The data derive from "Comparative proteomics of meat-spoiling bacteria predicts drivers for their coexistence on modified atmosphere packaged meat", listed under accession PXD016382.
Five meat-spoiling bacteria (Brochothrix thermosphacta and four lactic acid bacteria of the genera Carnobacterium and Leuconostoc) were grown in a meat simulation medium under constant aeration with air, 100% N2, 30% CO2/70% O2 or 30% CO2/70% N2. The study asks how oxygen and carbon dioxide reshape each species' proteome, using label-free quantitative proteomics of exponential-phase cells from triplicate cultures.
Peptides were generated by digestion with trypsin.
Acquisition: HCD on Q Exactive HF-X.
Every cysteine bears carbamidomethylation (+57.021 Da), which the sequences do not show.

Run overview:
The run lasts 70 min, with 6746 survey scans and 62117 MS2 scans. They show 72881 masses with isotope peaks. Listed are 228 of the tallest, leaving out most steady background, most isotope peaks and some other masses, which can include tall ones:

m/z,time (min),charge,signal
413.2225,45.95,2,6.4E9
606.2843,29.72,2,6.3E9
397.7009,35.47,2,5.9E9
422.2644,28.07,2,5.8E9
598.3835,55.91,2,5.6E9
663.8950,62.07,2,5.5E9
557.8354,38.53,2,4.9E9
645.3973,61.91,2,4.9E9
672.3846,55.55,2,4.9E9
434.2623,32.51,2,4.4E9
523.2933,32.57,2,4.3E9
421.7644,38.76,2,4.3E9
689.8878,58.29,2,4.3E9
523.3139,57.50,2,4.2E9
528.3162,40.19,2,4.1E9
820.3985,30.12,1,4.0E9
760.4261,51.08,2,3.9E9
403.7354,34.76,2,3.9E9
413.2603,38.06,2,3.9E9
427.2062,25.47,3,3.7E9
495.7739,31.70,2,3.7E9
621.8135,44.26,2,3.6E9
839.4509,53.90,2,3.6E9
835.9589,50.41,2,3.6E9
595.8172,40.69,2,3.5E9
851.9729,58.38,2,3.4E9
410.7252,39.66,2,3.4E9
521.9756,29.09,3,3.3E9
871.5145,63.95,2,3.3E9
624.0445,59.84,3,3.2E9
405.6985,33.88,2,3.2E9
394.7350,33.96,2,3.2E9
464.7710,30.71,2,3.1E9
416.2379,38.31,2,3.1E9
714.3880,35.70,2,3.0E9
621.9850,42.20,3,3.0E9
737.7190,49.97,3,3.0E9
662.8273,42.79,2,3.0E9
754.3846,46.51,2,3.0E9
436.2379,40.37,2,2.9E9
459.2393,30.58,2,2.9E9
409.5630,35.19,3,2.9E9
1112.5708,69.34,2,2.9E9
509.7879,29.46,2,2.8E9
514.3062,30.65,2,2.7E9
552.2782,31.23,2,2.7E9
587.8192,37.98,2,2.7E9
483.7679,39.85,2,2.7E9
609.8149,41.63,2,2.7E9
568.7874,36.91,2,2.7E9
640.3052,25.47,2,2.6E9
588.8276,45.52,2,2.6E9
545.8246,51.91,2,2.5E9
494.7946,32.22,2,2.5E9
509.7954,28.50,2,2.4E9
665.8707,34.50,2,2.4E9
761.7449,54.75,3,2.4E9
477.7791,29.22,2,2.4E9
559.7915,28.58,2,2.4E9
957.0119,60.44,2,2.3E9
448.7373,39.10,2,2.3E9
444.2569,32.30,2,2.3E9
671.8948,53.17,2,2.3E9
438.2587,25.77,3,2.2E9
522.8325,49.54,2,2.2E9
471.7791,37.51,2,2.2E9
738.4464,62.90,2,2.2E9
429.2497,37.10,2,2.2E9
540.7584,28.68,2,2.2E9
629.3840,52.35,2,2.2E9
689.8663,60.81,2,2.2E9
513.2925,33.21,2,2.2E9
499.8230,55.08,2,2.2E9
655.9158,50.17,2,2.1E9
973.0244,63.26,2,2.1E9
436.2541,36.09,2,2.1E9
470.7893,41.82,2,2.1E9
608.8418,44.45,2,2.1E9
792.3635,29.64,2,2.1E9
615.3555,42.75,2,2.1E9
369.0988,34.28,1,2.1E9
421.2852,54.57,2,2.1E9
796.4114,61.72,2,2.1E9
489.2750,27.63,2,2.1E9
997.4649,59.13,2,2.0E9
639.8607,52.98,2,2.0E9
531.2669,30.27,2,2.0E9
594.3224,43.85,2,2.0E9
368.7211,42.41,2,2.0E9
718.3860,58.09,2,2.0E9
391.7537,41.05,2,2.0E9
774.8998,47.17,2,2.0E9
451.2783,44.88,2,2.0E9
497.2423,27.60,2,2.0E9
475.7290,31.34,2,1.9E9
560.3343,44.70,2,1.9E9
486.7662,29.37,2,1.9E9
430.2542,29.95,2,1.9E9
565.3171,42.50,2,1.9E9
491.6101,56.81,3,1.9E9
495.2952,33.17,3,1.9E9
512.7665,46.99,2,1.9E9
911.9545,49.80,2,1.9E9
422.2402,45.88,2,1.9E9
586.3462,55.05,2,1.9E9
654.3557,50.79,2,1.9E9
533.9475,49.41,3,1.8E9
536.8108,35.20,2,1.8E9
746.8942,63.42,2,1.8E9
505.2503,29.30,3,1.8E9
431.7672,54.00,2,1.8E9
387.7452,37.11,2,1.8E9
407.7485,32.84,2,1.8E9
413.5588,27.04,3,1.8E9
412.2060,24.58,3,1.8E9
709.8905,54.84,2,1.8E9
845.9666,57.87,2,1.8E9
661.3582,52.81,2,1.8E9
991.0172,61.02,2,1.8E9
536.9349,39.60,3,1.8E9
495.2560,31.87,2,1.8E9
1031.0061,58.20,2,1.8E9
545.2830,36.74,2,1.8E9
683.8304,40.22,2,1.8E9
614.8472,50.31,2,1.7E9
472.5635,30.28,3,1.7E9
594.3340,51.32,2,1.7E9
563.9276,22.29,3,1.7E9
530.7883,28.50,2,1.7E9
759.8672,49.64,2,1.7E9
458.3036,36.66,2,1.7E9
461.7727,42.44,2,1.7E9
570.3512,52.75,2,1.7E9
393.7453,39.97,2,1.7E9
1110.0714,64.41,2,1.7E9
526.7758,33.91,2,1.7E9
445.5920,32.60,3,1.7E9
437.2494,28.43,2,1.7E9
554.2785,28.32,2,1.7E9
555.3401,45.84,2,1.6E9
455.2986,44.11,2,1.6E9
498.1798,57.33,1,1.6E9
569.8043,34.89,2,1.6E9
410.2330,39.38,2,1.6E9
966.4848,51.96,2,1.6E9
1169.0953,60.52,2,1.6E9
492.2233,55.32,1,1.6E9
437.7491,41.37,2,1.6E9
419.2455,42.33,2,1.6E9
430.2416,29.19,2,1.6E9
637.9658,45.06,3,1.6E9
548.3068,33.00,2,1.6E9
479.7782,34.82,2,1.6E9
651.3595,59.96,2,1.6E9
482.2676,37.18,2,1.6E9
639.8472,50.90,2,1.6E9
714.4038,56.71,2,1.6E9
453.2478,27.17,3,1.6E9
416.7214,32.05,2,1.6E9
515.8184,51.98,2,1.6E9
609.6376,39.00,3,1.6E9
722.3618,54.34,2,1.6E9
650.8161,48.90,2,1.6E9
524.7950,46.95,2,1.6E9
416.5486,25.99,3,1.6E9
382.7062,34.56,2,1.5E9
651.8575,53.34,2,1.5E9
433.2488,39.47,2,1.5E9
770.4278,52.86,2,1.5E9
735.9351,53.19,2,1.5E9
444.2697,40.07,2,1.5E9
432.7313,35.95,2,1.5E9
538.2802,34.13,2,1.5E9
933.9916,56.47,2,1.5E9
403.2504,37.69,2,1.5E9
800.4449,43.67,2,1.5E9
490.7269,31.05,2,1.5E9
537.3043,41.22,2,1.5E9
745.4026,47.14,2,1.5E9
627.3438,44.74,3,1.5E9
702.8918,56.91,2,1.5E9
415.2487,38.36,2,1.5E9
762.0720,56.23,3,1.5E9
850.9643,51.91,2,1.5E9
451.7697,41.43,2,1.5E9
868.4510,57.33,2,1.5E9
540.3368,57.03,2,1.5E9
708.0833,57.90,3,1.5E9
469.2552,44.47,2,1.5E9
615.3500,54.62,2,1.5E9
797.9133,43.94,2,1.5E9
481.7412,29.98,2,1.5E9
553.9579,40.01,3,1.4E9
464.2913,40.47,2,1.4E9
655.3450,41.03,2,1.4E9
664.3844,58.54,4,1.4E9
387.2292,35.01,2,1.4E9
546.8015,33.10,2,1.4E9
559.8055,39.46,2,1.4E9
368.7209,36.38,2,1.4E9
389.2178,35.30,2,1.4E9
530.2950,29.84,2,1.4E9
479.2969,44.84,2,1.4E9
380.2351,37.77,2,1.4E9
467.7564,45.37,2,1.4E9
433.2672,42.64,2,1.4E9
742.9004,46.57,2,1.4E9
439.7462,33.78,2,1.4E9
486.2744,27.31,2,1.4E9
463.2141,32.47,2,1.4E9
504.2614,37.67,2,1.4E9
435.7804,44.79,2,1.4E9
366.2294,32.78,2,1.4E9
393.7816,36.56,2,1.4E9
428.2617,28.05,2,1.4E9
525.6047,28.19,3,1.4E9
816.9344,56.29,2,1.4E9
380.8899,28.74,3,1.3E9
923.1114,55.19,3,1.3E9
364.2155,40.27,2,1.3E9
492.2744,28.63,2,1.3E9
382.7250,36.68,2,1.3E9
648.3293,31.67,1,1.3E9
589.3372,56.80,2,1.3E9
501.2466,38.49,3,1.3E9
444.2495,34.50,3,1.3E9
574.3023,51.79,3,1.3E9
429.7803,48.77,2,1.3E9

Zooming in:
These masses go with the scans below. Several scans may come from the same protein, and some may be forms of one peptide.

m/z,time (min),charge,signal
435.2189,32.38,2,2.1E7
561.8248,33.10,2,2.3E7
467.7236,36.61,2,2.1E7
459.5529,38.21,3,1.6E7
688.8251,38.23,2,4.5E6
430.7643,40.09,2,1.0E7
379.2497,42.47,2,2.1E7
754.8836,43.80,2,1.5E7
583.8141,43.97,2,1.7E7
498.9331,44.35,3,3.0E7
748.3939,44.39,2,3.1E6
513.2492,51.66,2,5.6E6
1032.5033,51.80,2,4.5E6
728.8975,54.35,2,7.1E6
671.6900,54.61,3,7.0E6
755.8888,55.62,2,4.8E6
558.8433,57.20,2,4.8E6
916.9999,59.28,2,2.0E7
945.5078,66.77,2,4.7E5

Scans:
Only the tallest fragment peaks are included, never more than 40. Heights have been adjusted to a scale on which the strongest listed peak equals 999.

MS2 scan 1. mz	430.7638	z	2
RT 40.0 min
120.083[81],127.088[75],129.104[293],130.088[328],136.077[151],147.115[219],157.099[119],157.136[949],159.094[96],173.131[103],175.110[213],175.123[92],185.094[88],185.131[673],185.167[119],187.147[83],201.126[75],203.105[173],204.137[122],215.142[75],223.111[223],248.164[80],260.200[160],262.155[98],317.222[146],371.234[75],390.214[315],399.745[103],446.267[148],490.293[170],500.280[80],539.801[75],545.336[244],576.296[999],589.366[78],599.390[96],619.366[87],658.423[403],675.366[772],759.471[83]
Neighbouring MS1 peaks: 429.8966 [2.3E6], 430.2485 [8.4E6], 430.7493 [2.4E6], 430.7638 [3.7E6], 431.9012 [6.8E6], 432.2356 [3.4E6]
Annotation: {"129.104": "y1-H2O", "130.088": "y1-NH3", "147.115": "y1", "175.110": "a2", "185.094": "b2-H2O", "203.105": "b2", "260.200": "y2", "317.222": "y3", "371.234": "y7-H2O++", "446.267": "y4", "545.336": "y5", "658.423": "y6", "759.471": "y7"}
Candidate: TTLVEGLK
Confidence: firm

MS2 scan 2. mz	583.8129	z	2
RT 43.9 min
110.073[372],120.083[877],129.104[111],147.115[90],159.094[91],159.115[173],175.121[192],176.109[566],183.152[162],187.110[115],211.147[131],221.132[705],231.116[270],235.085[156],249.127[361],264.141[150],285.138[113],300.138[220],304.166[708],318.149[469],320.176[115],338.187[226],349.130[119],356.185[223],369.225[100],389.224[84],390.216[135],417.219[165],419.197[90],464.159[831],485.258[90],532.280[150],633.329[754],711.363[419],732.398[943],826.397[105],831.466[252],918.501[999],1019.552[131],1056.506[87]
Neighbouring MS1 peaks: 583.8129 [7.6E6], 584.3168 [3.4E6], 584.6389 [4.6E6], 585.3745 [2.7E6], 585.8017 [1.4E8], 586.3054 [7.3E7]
Annotation: {"120.083": "F immonium", "159.115": "internal SV-CO", "175.121": "y1", "187.110": "internal SV", "221.132": "a2", "231.116": "b2-H2O", "249.127": "b2", "304.166": "y2", "318.149": "b3-H2O", "417.219": "b4-H2O", "419.197": "y3", "532.280": "y4", "633.329": "y5", "732.398": "y6", "831.466": "y7", "918.501": "y8", "1019.552": "y9"}
Candidate: FTSVVTIDER
Confidence: firm

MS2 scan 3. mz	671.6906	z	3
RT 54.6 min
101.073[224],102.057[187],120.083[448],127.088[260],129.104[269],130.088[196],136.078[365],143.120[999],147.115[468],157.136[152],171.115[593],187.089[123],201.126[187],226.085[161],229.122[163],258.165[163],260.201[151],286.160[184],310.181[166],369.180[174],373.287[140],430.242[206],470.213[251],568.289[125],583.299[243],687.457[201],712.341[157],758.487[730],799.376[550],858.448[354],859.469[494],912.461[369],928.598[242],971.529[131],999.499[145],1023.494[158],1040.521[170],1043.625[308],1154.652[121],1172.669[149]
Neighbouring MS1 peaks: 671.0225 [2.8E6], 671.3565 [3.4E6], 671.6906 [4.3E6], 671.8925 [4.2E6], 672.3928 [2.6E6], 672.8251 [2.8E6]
Annotation: {"101.073": "Q immonium", "102.057": "E immonium", "129.104": "y1-H2O", "130.088": "y1-NH3", "136.078": "Y immonium", "147.115": "y1", "258.165": "a2", "286.160": "b2", "310.181": "y2", "470.213": "y3", "583.299": "y4", "712.341": "y5", "799.376": "y6", "858.448": "b7", "912.461": "y7", "971.529": "b8", "1023.494": "y8-NH3", "1040.521": "y8"}
Candidate: VWSKDELIQLSELCYK as its M+2 isotope
Confidence: firm

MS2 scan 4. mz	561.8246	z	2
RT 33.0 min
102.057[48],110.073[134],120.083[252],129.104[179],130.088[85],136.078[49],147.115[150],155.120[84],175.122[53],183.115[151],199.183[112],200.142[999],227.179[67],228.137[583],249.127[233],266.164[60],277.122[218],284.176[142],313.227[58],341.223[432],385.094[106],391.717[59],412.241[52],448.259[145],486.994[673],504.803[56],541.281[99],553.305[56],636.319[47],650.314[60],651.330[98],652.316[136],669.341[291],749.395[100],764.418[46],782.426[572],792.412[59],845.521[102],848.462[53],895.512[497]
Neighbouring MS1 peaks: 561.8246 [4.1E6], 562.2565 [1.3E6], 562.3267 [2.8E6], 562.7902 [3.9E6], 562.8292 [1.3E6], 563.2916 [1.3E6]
Annotation: {"102.057": "E immonium", "110.073": "H immonium", "129.104": "y1-H2O", "130.088": "y1-NH3", "147.115": "y1", "199.183": "internal LL-CO", "200.142": "a2", "227.179": "internal LL", "228.137": "b2", "266.164": "y2-H2O", "284.176": "y2", "313.227": "a3", "341.223": "b3", "391.717": "y6++", "412.241": "y3", "448.259": "y7++", "504.803": "y8++", "541.281": "y4", "553.305": "prec-NH3++", "651.330": "y5-H2O", "652.316": "y5-NH3", "669.341": "y5", "764.418": "y6-H2O", "782.426": "y6", "895.512": "y7"}
Candidate: NLLIQEQHK
Confidence: firm

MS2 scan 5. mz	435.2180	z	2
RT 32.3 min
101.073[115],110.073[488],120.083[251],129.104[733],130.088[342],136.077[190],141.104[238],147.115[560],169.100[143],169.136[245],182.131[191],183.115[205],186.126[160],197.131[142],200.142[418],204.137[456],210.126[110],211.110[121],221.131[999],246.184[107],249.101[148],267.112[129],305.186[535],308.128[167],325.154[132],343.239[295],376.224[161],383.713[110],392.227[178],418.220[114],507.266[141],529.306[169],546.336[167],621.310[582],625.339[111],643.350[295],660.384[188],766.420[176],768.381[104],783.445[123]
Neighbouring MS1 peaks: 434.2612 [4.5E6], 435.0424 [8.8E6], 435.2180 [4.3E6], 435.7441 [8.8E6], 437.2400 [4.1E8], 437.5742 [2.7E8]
Annotation: {"120.083": "F immonium", "129.104": "y1-H2O", "130.088": "y1-NH3", "147.115": "y1", "221.131": "a2", "305.186": "y3", "376.224": "y4", "507.266": "y5", "621.310": "y6", "768.381": "y7"}
Candidate: TFNMAGTK
Confidence: firm

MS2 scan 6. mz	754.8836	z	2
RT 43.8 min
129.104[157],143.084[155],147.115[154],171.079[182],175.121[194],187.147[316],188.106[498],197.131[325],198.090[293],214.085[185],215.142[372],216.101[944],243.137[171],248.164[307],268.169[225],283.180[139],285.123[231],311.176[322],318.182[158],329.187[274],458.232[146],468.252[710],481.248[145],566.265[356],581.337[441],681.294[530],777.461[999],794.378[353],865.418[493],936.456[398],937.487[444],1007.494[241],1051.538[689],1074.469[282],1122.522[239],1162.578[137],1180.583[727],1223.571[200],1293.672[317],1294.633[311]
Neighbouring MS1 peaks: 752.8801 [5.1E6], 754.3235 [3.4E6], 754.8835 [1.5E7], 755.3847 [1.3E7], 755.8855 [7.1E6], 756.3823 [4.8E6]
Annotation: {"129.104": "y1-H2O", "147.115": "y1", "187.147": "internal TL-CO", "188.106": "a2", "197.131": "internal PV", "198.090": "b2-H2O", "215.142": "internal TL", "216.101": "b2", "243.137": "internal LE", "248.164": "y2", "311.176": "b3-H2O", "329.187": "b3", "458.232": "b4", "468.252": "y4", "581.337": "y5", "777.461": "y7", "937.487": "y8", "1051.538": "y9", "1162.578": "y10-H2O", "1180.583": "y10", "1293.672": "y11"}
Candidate: NTLENCPVLGYTK
Confidence: firm

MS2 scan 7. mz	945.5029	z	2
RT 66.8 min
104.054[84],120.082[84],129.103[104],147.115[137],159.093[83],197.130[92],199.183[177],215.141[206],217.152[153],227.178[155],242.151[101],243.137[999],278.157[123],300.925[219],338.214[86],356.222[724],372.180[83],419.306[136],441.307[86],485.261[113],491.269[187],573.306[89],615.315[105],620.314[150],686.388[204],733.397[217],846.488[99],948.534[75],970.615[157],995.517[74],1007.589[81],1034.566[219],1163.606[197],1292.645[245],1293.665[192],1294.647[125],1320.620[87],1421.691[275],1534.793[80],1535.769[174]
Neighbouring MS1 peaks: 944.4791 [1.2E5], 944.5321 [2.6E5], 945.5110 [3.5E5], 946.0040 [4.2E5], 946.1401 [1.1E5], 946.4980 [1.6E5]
Annotation: {"104.054": "M immonium", "129.103": "y1-H2O", "147.115": "y1", "199.183": "internal LL-CO", "215.141": "a2", "227.178": "internal LL", "243.137": "b2", "278.157": "y2", "338.214": "b3-H2O", "356.222": "b3", "372.180": "internal LEE", "491.269": "y4", "573.306": "y10-H2O++", "620.314": "y5", "733.397": "y6", "846.488": "y7", "1034.566": "y9", "1163.606": "y10", "1292.645": "y11", "1421.691": "y12", "1534.793": "y13"}
Candidate: LELLEEESTILENVMK
Confidence: firm

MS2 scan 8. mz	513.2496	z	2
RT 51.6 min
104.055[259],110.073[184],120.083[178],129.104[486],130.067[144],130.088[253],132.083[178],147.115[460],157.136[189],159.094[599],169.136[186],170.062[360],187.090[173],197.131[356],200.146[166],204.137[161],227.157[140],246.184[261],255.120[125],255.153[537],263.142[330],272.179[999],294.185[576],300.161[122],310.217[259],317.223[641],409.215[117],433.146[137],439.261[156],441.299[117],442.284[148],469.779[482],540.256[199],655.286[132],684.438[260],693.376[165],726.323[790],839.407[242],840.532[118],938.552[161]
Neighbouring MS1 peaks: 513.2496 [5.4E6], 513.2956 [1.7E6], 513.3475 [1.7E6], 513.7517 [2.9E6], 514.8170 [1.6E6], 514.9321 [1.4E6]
Annotation: {"104.055": "M immonium", "120.083": "F immonium", "129.104": "y1-H2O", "130.088": "y1-NH3", "147.115": "y1", "159.094": "W immonium", "272.179": "a2", "294.185": "y2", "300.161": "internal IAD", "409.215": "y3", "433.146": "internal ADMD", "540.256": "y4", "655.286": "y5", "726.323": "y6", "839.407": "y7"}
Candidate: WIADMDFK
Confidence: firm

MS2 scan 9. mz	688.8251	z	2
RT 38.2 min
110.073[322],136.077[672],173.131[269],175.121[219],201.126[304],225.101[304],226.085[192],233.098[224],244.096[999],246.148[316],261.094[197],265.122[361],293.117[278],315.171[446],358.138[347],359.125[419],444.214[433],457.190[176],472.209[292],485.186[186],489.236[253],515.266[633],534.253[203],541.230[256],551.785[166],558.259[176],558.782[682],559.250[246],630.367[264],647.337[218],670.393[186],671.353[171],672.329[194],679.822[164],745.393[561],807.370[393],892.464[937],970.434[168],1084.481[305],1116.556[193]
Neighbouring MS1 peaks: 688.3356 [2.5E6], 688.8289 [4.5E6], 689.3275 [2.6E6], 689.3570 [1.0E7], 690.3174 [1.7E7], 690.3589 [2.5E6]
Annotation: {"110.073": "H immonium", "175.121": "y1", "233.098": "a2", "261.094": "b2", "457.190": "a4", "485.186": "b4", "515.266": "y8++", "558.782": "y9++", "630.367": "y5", "679.822": "prec-H2O++", "745.393": "y6", "892.464": "y7", "1116.556": "y9"}
Candidate: MESHFDEVINR
Confidence: firm
Apparently also in the isolation window: YENYCLNGGMR/2 at m/z 688.80, with b2 293.117, y5 534.253, y6 647.337, y7 807.370, y8 970.434, y9 1084.481

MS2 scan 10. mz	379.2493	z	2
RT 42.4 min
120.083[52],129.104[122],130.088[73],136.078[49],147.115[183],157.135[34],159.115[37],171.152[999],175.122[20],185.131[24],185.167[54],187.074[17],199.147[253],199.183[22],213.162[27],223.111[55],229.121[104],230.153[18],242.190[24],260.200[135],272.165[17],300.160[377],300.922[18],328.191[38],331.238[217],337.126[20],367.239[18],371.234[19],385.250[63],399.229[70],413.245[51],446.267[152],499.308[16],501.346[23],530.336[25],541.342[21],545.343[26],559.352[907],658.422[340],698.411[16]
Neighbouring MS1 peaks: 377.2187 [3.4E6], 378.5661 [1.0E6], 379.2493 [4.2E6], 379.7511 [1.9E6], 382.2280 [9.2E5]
Annotation: {"129.104": "y1-H2O", "130.088": "y1-NH3", "147.115": "y1", "157.135": "internal AL-CO", "171.152": "a2", "185.131": "internal AL", "185.167": "internal VL-CO", "187.074": "internal DA", "199.147": "b2", "213.162": "internal VL", "229.121": "internal LD", "242.190": "y2-H2O", "260.200": "y2", "300.160": "internal LDA", "328.191": "internal VLD", "331.238": "y3", "399.229": "internal VLDA", "413.245": "internal LDAL", "446.267": "y4", "541.342": "y5-H2O", "559.352": "y5", "658.422": "y6"}
Candidate: VVLDALK
Confidence: firm

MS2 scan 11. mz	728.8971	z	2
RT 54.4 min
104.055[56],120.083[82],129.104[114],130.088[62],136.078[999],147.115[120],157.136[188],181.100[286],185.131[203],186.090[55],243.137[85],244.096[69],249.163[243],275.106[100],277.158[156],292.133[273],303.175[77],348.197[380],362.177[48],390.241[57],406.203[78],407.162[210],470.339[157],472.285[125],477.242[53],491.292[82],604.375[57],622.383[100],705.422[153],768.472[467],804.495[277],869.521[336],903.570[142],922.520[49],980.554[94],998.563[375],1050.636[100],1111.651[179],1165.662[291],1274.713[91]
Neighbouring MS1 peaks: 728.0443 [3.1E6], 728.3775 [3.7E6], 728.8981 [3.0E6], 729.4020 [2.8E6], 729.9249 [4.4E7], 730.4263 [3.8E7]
Annotation: {"120.083": "F immonium", "129.104": "y1-H2O", "130.088": "y1-NH3", "136.078": "Y immonium", "147.115": "y1", "275.106": "b2-NH3", "292.133": "b2", "362.177": "internal DFV", "390.241": "y4", "407.162": "b3", "491.292": "y5", "604.375": "y6", "705.422": "y7", "804.495": "y8", "903.570": "y9", "1050.636": "y10", "1165.662": "y11"}
Candidate: YQDFVVTLTAATK
Confidence: firm

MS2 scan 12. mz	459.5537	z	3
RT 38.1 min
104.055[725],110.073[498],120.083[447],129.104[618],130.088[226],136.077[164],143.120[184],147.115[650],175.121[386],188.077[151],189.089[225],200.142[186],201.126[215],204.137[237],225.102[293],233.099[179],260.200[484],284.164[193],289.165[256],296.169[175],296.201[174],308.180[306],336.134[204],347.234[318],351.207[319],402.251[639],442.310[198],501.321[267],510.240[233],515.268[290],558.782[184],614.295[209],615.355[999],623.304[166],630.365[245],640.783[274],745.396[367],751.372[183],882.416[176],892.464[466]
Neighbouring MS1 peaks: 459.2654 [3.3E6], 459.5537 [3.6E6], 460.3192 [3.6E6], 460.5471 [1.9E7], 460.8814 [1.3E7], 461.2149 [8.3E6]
Same neutral mass as scan 9, in a different charge state and at about the same time. The peaks in common include that scan's y1, y5, y6, y7, y8++ and y9++.
Annotation: {"104.055": "M immonium", "110.073": "H immonium", "120.083": "F immonium", "175.121": "y1", "225.102": "internal SH", "233.099": "a2", "289.165": "y2", "402.251": "y3", "501.321": "y4", "515.268": "y8++", "558.782": "y9++", "614.295": "y10-H2O++", "623.304": "y10++", "630.365": "y5", "745.396": "y6", "892.464": "y7"}
Candidate: MESHFDEVINR
Confidence: firm

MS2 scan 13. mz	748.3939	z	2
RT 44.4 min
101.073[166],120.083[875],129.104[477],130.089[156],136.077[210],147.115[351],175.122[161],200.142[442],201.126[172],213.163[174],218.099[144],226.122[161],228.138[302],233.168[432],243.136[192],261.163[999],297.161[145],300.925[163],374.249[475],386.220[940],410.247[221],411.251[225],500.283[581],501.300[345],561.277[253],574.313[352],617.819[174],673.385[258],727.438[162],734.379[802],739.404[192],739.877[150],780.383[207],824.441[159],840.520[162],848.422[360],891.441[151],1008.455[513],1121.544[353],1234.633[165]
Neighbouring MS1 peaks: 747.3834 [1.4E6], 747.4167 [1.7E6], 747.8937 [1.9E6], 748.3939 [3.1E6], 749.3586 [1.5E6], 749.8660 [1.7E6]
Annotation: {"120.083": "F immonium", "175.122": "y1", "233.168": "a2", "261.163": "b2", "374.249": "b3", "386.220": "y4", "561.277": "y10++", "617.819": "y11++", "734.379": "y7", "848.422": "y8", "1008.455": "y9", "1121.544": "y10", "1234.633": "y11"}
Candidate: LFILCNPHNPGGR as its M+1 isotope
Confidence: firm

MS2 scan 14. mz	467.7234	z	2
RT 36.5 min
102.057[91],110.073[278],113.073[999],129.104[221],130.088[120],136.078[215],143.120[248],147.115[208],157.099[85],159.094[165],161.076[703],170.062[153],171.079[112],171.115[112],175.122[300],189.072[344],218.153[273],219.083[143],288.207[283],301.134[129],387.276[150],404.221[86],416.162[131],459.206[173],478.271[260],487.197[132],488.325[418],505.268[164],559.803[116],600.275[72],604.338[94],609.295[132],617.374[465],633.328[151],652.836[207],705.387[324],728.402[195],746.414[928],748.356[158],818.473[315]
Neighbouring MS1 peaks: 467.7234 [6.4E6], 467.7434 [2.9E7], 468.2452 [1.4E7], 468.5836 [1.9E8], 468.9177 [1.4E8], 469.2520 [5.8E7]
Annotation: {"159.094": "W immonium", "175.122": "y1", "459.206": "prec-NH3++", "633.328": "y5", "748.356": "y6"}
Candidate: WDTLEDR
Confidence: good

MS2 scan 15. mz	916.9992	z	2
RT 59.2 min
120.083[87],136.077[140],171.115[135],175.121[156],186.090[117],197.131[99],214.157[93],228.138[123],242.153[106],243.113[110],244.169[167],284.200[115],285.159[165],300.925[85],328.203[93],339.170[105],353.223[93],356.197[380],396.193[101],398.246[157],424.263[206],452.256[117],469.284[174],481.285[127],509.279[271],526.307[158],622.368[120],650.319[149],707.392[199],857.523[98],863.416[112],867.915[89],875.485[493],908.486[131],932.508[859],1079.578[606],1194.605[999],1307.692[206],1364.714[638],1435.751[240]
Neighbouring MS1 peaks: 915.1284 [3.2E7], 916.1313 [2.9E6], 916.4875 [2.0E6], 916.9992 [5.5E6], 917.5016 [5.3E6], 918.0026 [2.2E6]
Annotation: {"120.083": "F immonium", "171.115": "b2", "175.121": "y1", "186.090": "internal NA", "228.138": "internal LN", "242.153": "internal AGI", "243.113": "internal NAG", "284.200": "b3", "285.159": "internal GLN", "356.197": "internal GLNA", "398.246": "b4", "452.256": "b5-NH3", "469.284": "b5", "509.279": "b6-NH3", "526.307": "b6", "622.368": "b7-NH3", "707.392": "y6", "875.485": "y8", "908.486": "prec-NH3++", "932.508": "y9", "1079.578": "y10", "1194.605": "y11", "1307.692": "y12", "1364.714": "y13", "1435.751": "y14"}
Candidate: IGLNAGIDFGPAGSQFLR
Confidence: firm

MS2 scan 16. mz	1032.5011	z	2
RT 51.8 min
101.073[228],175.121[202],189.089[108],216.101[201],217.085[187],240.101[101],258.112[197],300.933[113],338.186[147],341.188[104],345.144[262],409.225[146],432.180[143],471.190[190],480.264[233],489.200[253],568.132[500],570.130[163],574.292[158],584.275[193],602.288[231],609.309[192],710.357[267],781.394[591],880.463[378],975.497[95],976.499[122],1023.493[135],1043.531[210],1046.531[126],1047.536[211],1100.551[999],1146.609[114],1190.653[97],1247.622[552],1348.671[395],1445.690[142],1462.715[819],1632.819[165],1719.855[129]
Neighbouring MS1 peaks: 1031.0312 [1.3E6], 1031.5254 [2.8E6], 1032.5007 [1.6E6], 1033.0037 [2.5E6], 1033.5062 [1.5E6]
Annotation: {"101.073": "Q immonium", "175.121": "y1", "189.089": "a2", "216.101": "internal QS", "217.085": "b2", "240.101": "internal EQ-H2O", "258.112": "internal EQ", "338.186": "y2", "345.144": "b3", "409.225": "y3", "432.180": "b4", "471.190": "b5-H2O", "480.264": "y4", "489.200": "b5", "574.292": "a6", "584.275": "b6-H2O", "602.288": "b6", "609.309": "y5", "710.357": "y6", "781.394": "y7", "880.463": "y8", "1023.493": "prec-H2O++", "1043.531": "y9", "1100.551": "y10", "1247.622": "y11", "1348.671": "y12", "1445.690": "y13-NH3", "1462.715": "y13", "1632.819": "y15", "1719.855": "y16"}
Candidate: SEQSGINTFGYVATEAAYR
Confidence: firm

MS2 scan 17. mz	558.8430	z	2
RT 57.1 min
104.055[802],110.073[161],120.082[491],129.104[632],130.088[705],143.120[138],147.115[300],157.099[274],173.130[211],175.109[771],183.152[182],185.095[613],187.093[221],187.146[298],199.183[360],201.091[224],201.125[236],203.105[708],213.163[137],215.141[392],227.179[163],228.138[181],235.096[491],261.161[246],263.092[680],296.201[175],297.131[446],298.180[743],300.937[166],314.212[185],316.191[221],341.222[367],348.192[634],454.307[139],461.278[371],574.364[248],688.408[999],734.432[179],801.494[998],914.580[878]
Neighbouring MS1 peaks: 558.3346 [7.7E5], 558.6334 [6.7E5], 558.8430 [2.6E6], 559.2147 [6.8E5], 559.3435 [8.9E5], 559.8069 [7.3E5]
Annotation: {"129.104": "y1-H2O", "130.088": "y1-NH3", "147.115": "y1", "173.130": "internal LS-CO", "175.109": "a2", "185.095": "b2-H2O", "187.146": "internal TL-CO", "199.183": "internal LL-CO", "201.125": "internal LS", "203.105": "b2", "215.141": "internal TL", "227.179": "internal LL", "228.138": "internal LN", "261.161": "y2", "296.201": "internal LLS-H2O", "298.180": "b3-H2O", "314.212": "internal LLS", "316.191": "b3", "341.222": "internal LLN", "348.192": "y3", "454.307": "internal LLNL", "461.278": "y4", "574.364": "y5", "688.408": "y6", "801.494": "y7", "914.580": "y8"}
Candidate: TTLLNLLSNK
Confidence: firm

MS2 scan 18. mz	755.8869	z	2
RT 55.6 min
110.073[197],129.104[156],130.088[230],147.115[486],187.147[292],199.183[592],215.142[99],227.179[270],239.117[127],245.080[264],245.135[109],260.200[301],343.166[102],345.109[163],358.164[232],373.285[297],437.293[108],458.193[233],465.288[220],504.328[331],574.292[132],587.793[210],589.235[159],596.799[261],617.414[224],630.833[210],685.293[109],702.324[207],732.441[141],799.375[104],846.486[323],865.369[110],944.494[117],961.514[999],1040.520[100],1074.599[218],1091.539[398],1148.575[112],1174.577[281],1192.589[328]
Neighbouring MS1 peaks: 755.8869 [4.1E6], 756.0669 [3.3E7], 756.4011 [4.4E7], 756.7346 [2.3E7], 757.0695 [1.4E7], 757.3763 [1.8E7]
Annotation: {"129.104": "y1-H2O", "130.088": "y1-NH3", "147.115": "y1", "245.080": "b2", "358.164": "b3", "799.375": "y6", "1040.520": "y8"}
Candidate: DELIQLSELCYK
Confidence: good

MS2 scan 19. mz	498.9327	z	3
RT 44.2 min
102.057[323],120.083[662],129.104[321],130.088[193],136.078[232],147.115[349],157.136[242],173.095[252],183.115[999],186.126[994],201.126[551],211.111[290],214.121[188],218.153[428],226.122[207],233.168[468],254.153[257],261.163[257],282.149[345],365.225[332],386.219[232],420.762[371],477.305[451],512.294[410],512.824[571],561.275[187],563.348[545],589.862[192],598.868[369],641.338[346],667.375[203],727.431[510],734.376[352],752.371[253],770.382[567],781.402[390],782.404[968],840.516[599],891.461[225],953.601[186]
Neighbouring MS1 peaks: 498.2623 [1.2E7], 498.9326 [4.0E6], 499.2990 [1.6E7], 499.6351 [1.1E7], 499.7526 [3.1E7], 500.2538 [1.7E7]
Annotation: {"120.083": "F immonium", "233.168": "a2", "261.163": "b2", "386.219": "y4", "561.275": "y10++", "734.376": "y7"}
Candidate: LFILCNPHNPGGR
Confidence: good

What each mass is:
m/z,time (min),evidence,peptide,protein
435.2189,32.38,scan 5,TFNMAGTK,cysteine-S-conjugate beta-lyase (A0A5E9H4T8)
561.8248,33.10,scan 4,NLLIQEQHK,a variant or close relative of cysteine-S-conjugate beta-lyase (A0A5E9H4T8)
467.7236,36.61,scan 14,WDTLEDR,cysteine-S-conjugate beta-lyase (A0A5E9H4T8)
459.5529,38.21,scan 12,MESHFDEVINR,cysteine-S-conjugate beta-lyase (A0A5E9H4T8)
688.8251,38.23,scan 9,MESHFDEVINR,cysteine-S-conjugate beta-lyase (A0A5E9H4T8)
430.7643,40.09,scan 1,TTLVEGLK,cysteine-S-conjugate beta-lyase (A0A5E9H4T8)
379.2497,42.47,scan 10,VVLDALK,cysteine-S-conjugate beta-lyase (A0A5E9H4T8)
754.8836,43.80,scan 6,NTLENCPVLGYTK,cysteine-S-conjugate beta-lyase (A0A5E9H4T8)
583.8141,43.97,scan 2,FTSVVTIDER,cysteine-S-conjugate beta-lyase (A0A5E9H4T8)
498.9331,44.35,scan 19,LFILCNPHNPGGR,cysteine-S-conjugate beta-lyase (A0A5E9H4T8)
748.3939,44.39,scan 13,LFILCNPHNPGGR as its M+1 isotope,cysteine-S-conjugate beta-lyase (A0A5E9H4T8)
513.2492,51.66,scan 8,WIADMDFK,cysteine-S-conjugate beta-lyase (A0A5E9H4T8)
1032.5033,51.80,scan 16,SEQSGINTFGYVATEAAYR,cysteine-S-conjugate beta-lyase (A0A5E9H4T8)
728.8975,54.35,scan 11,YQDFVVTLTAATK,cysteine-S-conjugate beta-lyase (A0A5E9H4T8)
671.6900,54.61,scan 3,VWSKDELIQLSELCYK as its M+2 isotope,cysteine-S-conjugate beta-lyase (A0A5E9H4T8)
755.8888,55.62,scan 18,DELIQLSELCYK,cysteine-S-conjugate beta-lyase (A0A5E9H4T8)
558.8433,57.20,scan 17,TTLLNLLSNK,ATP-binding cassette domain-containing protein (A0AAW8RCN9)
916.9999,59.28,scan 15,IGLNAGIDFGPAGSQFLR,cysteine-S-conjugate beta-lyase (A0A5E9H4T8)
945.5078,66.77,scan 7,LELLEEESTILENVMK,ATP-binding cassette domain-containing protein (A0AAW8RCN9)

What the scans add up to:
- Scans 1, 2, 3, 4, 5, 6, 8, 9, 10, 11, 12, 13, 14, 15, 16, 18 and 19: 15 peptides of cysteine-S-conjugate beta-lyase (MX635_10415, A0A5E9H4T8) or of its close relatives.
- Scans 7 and 17: 2 peptides of ATP-binding cassette domain-containing protein (MX635_09630, A0AAW8RCN9). These scans cover residues 42-51 and 338-353 of its 521 residues.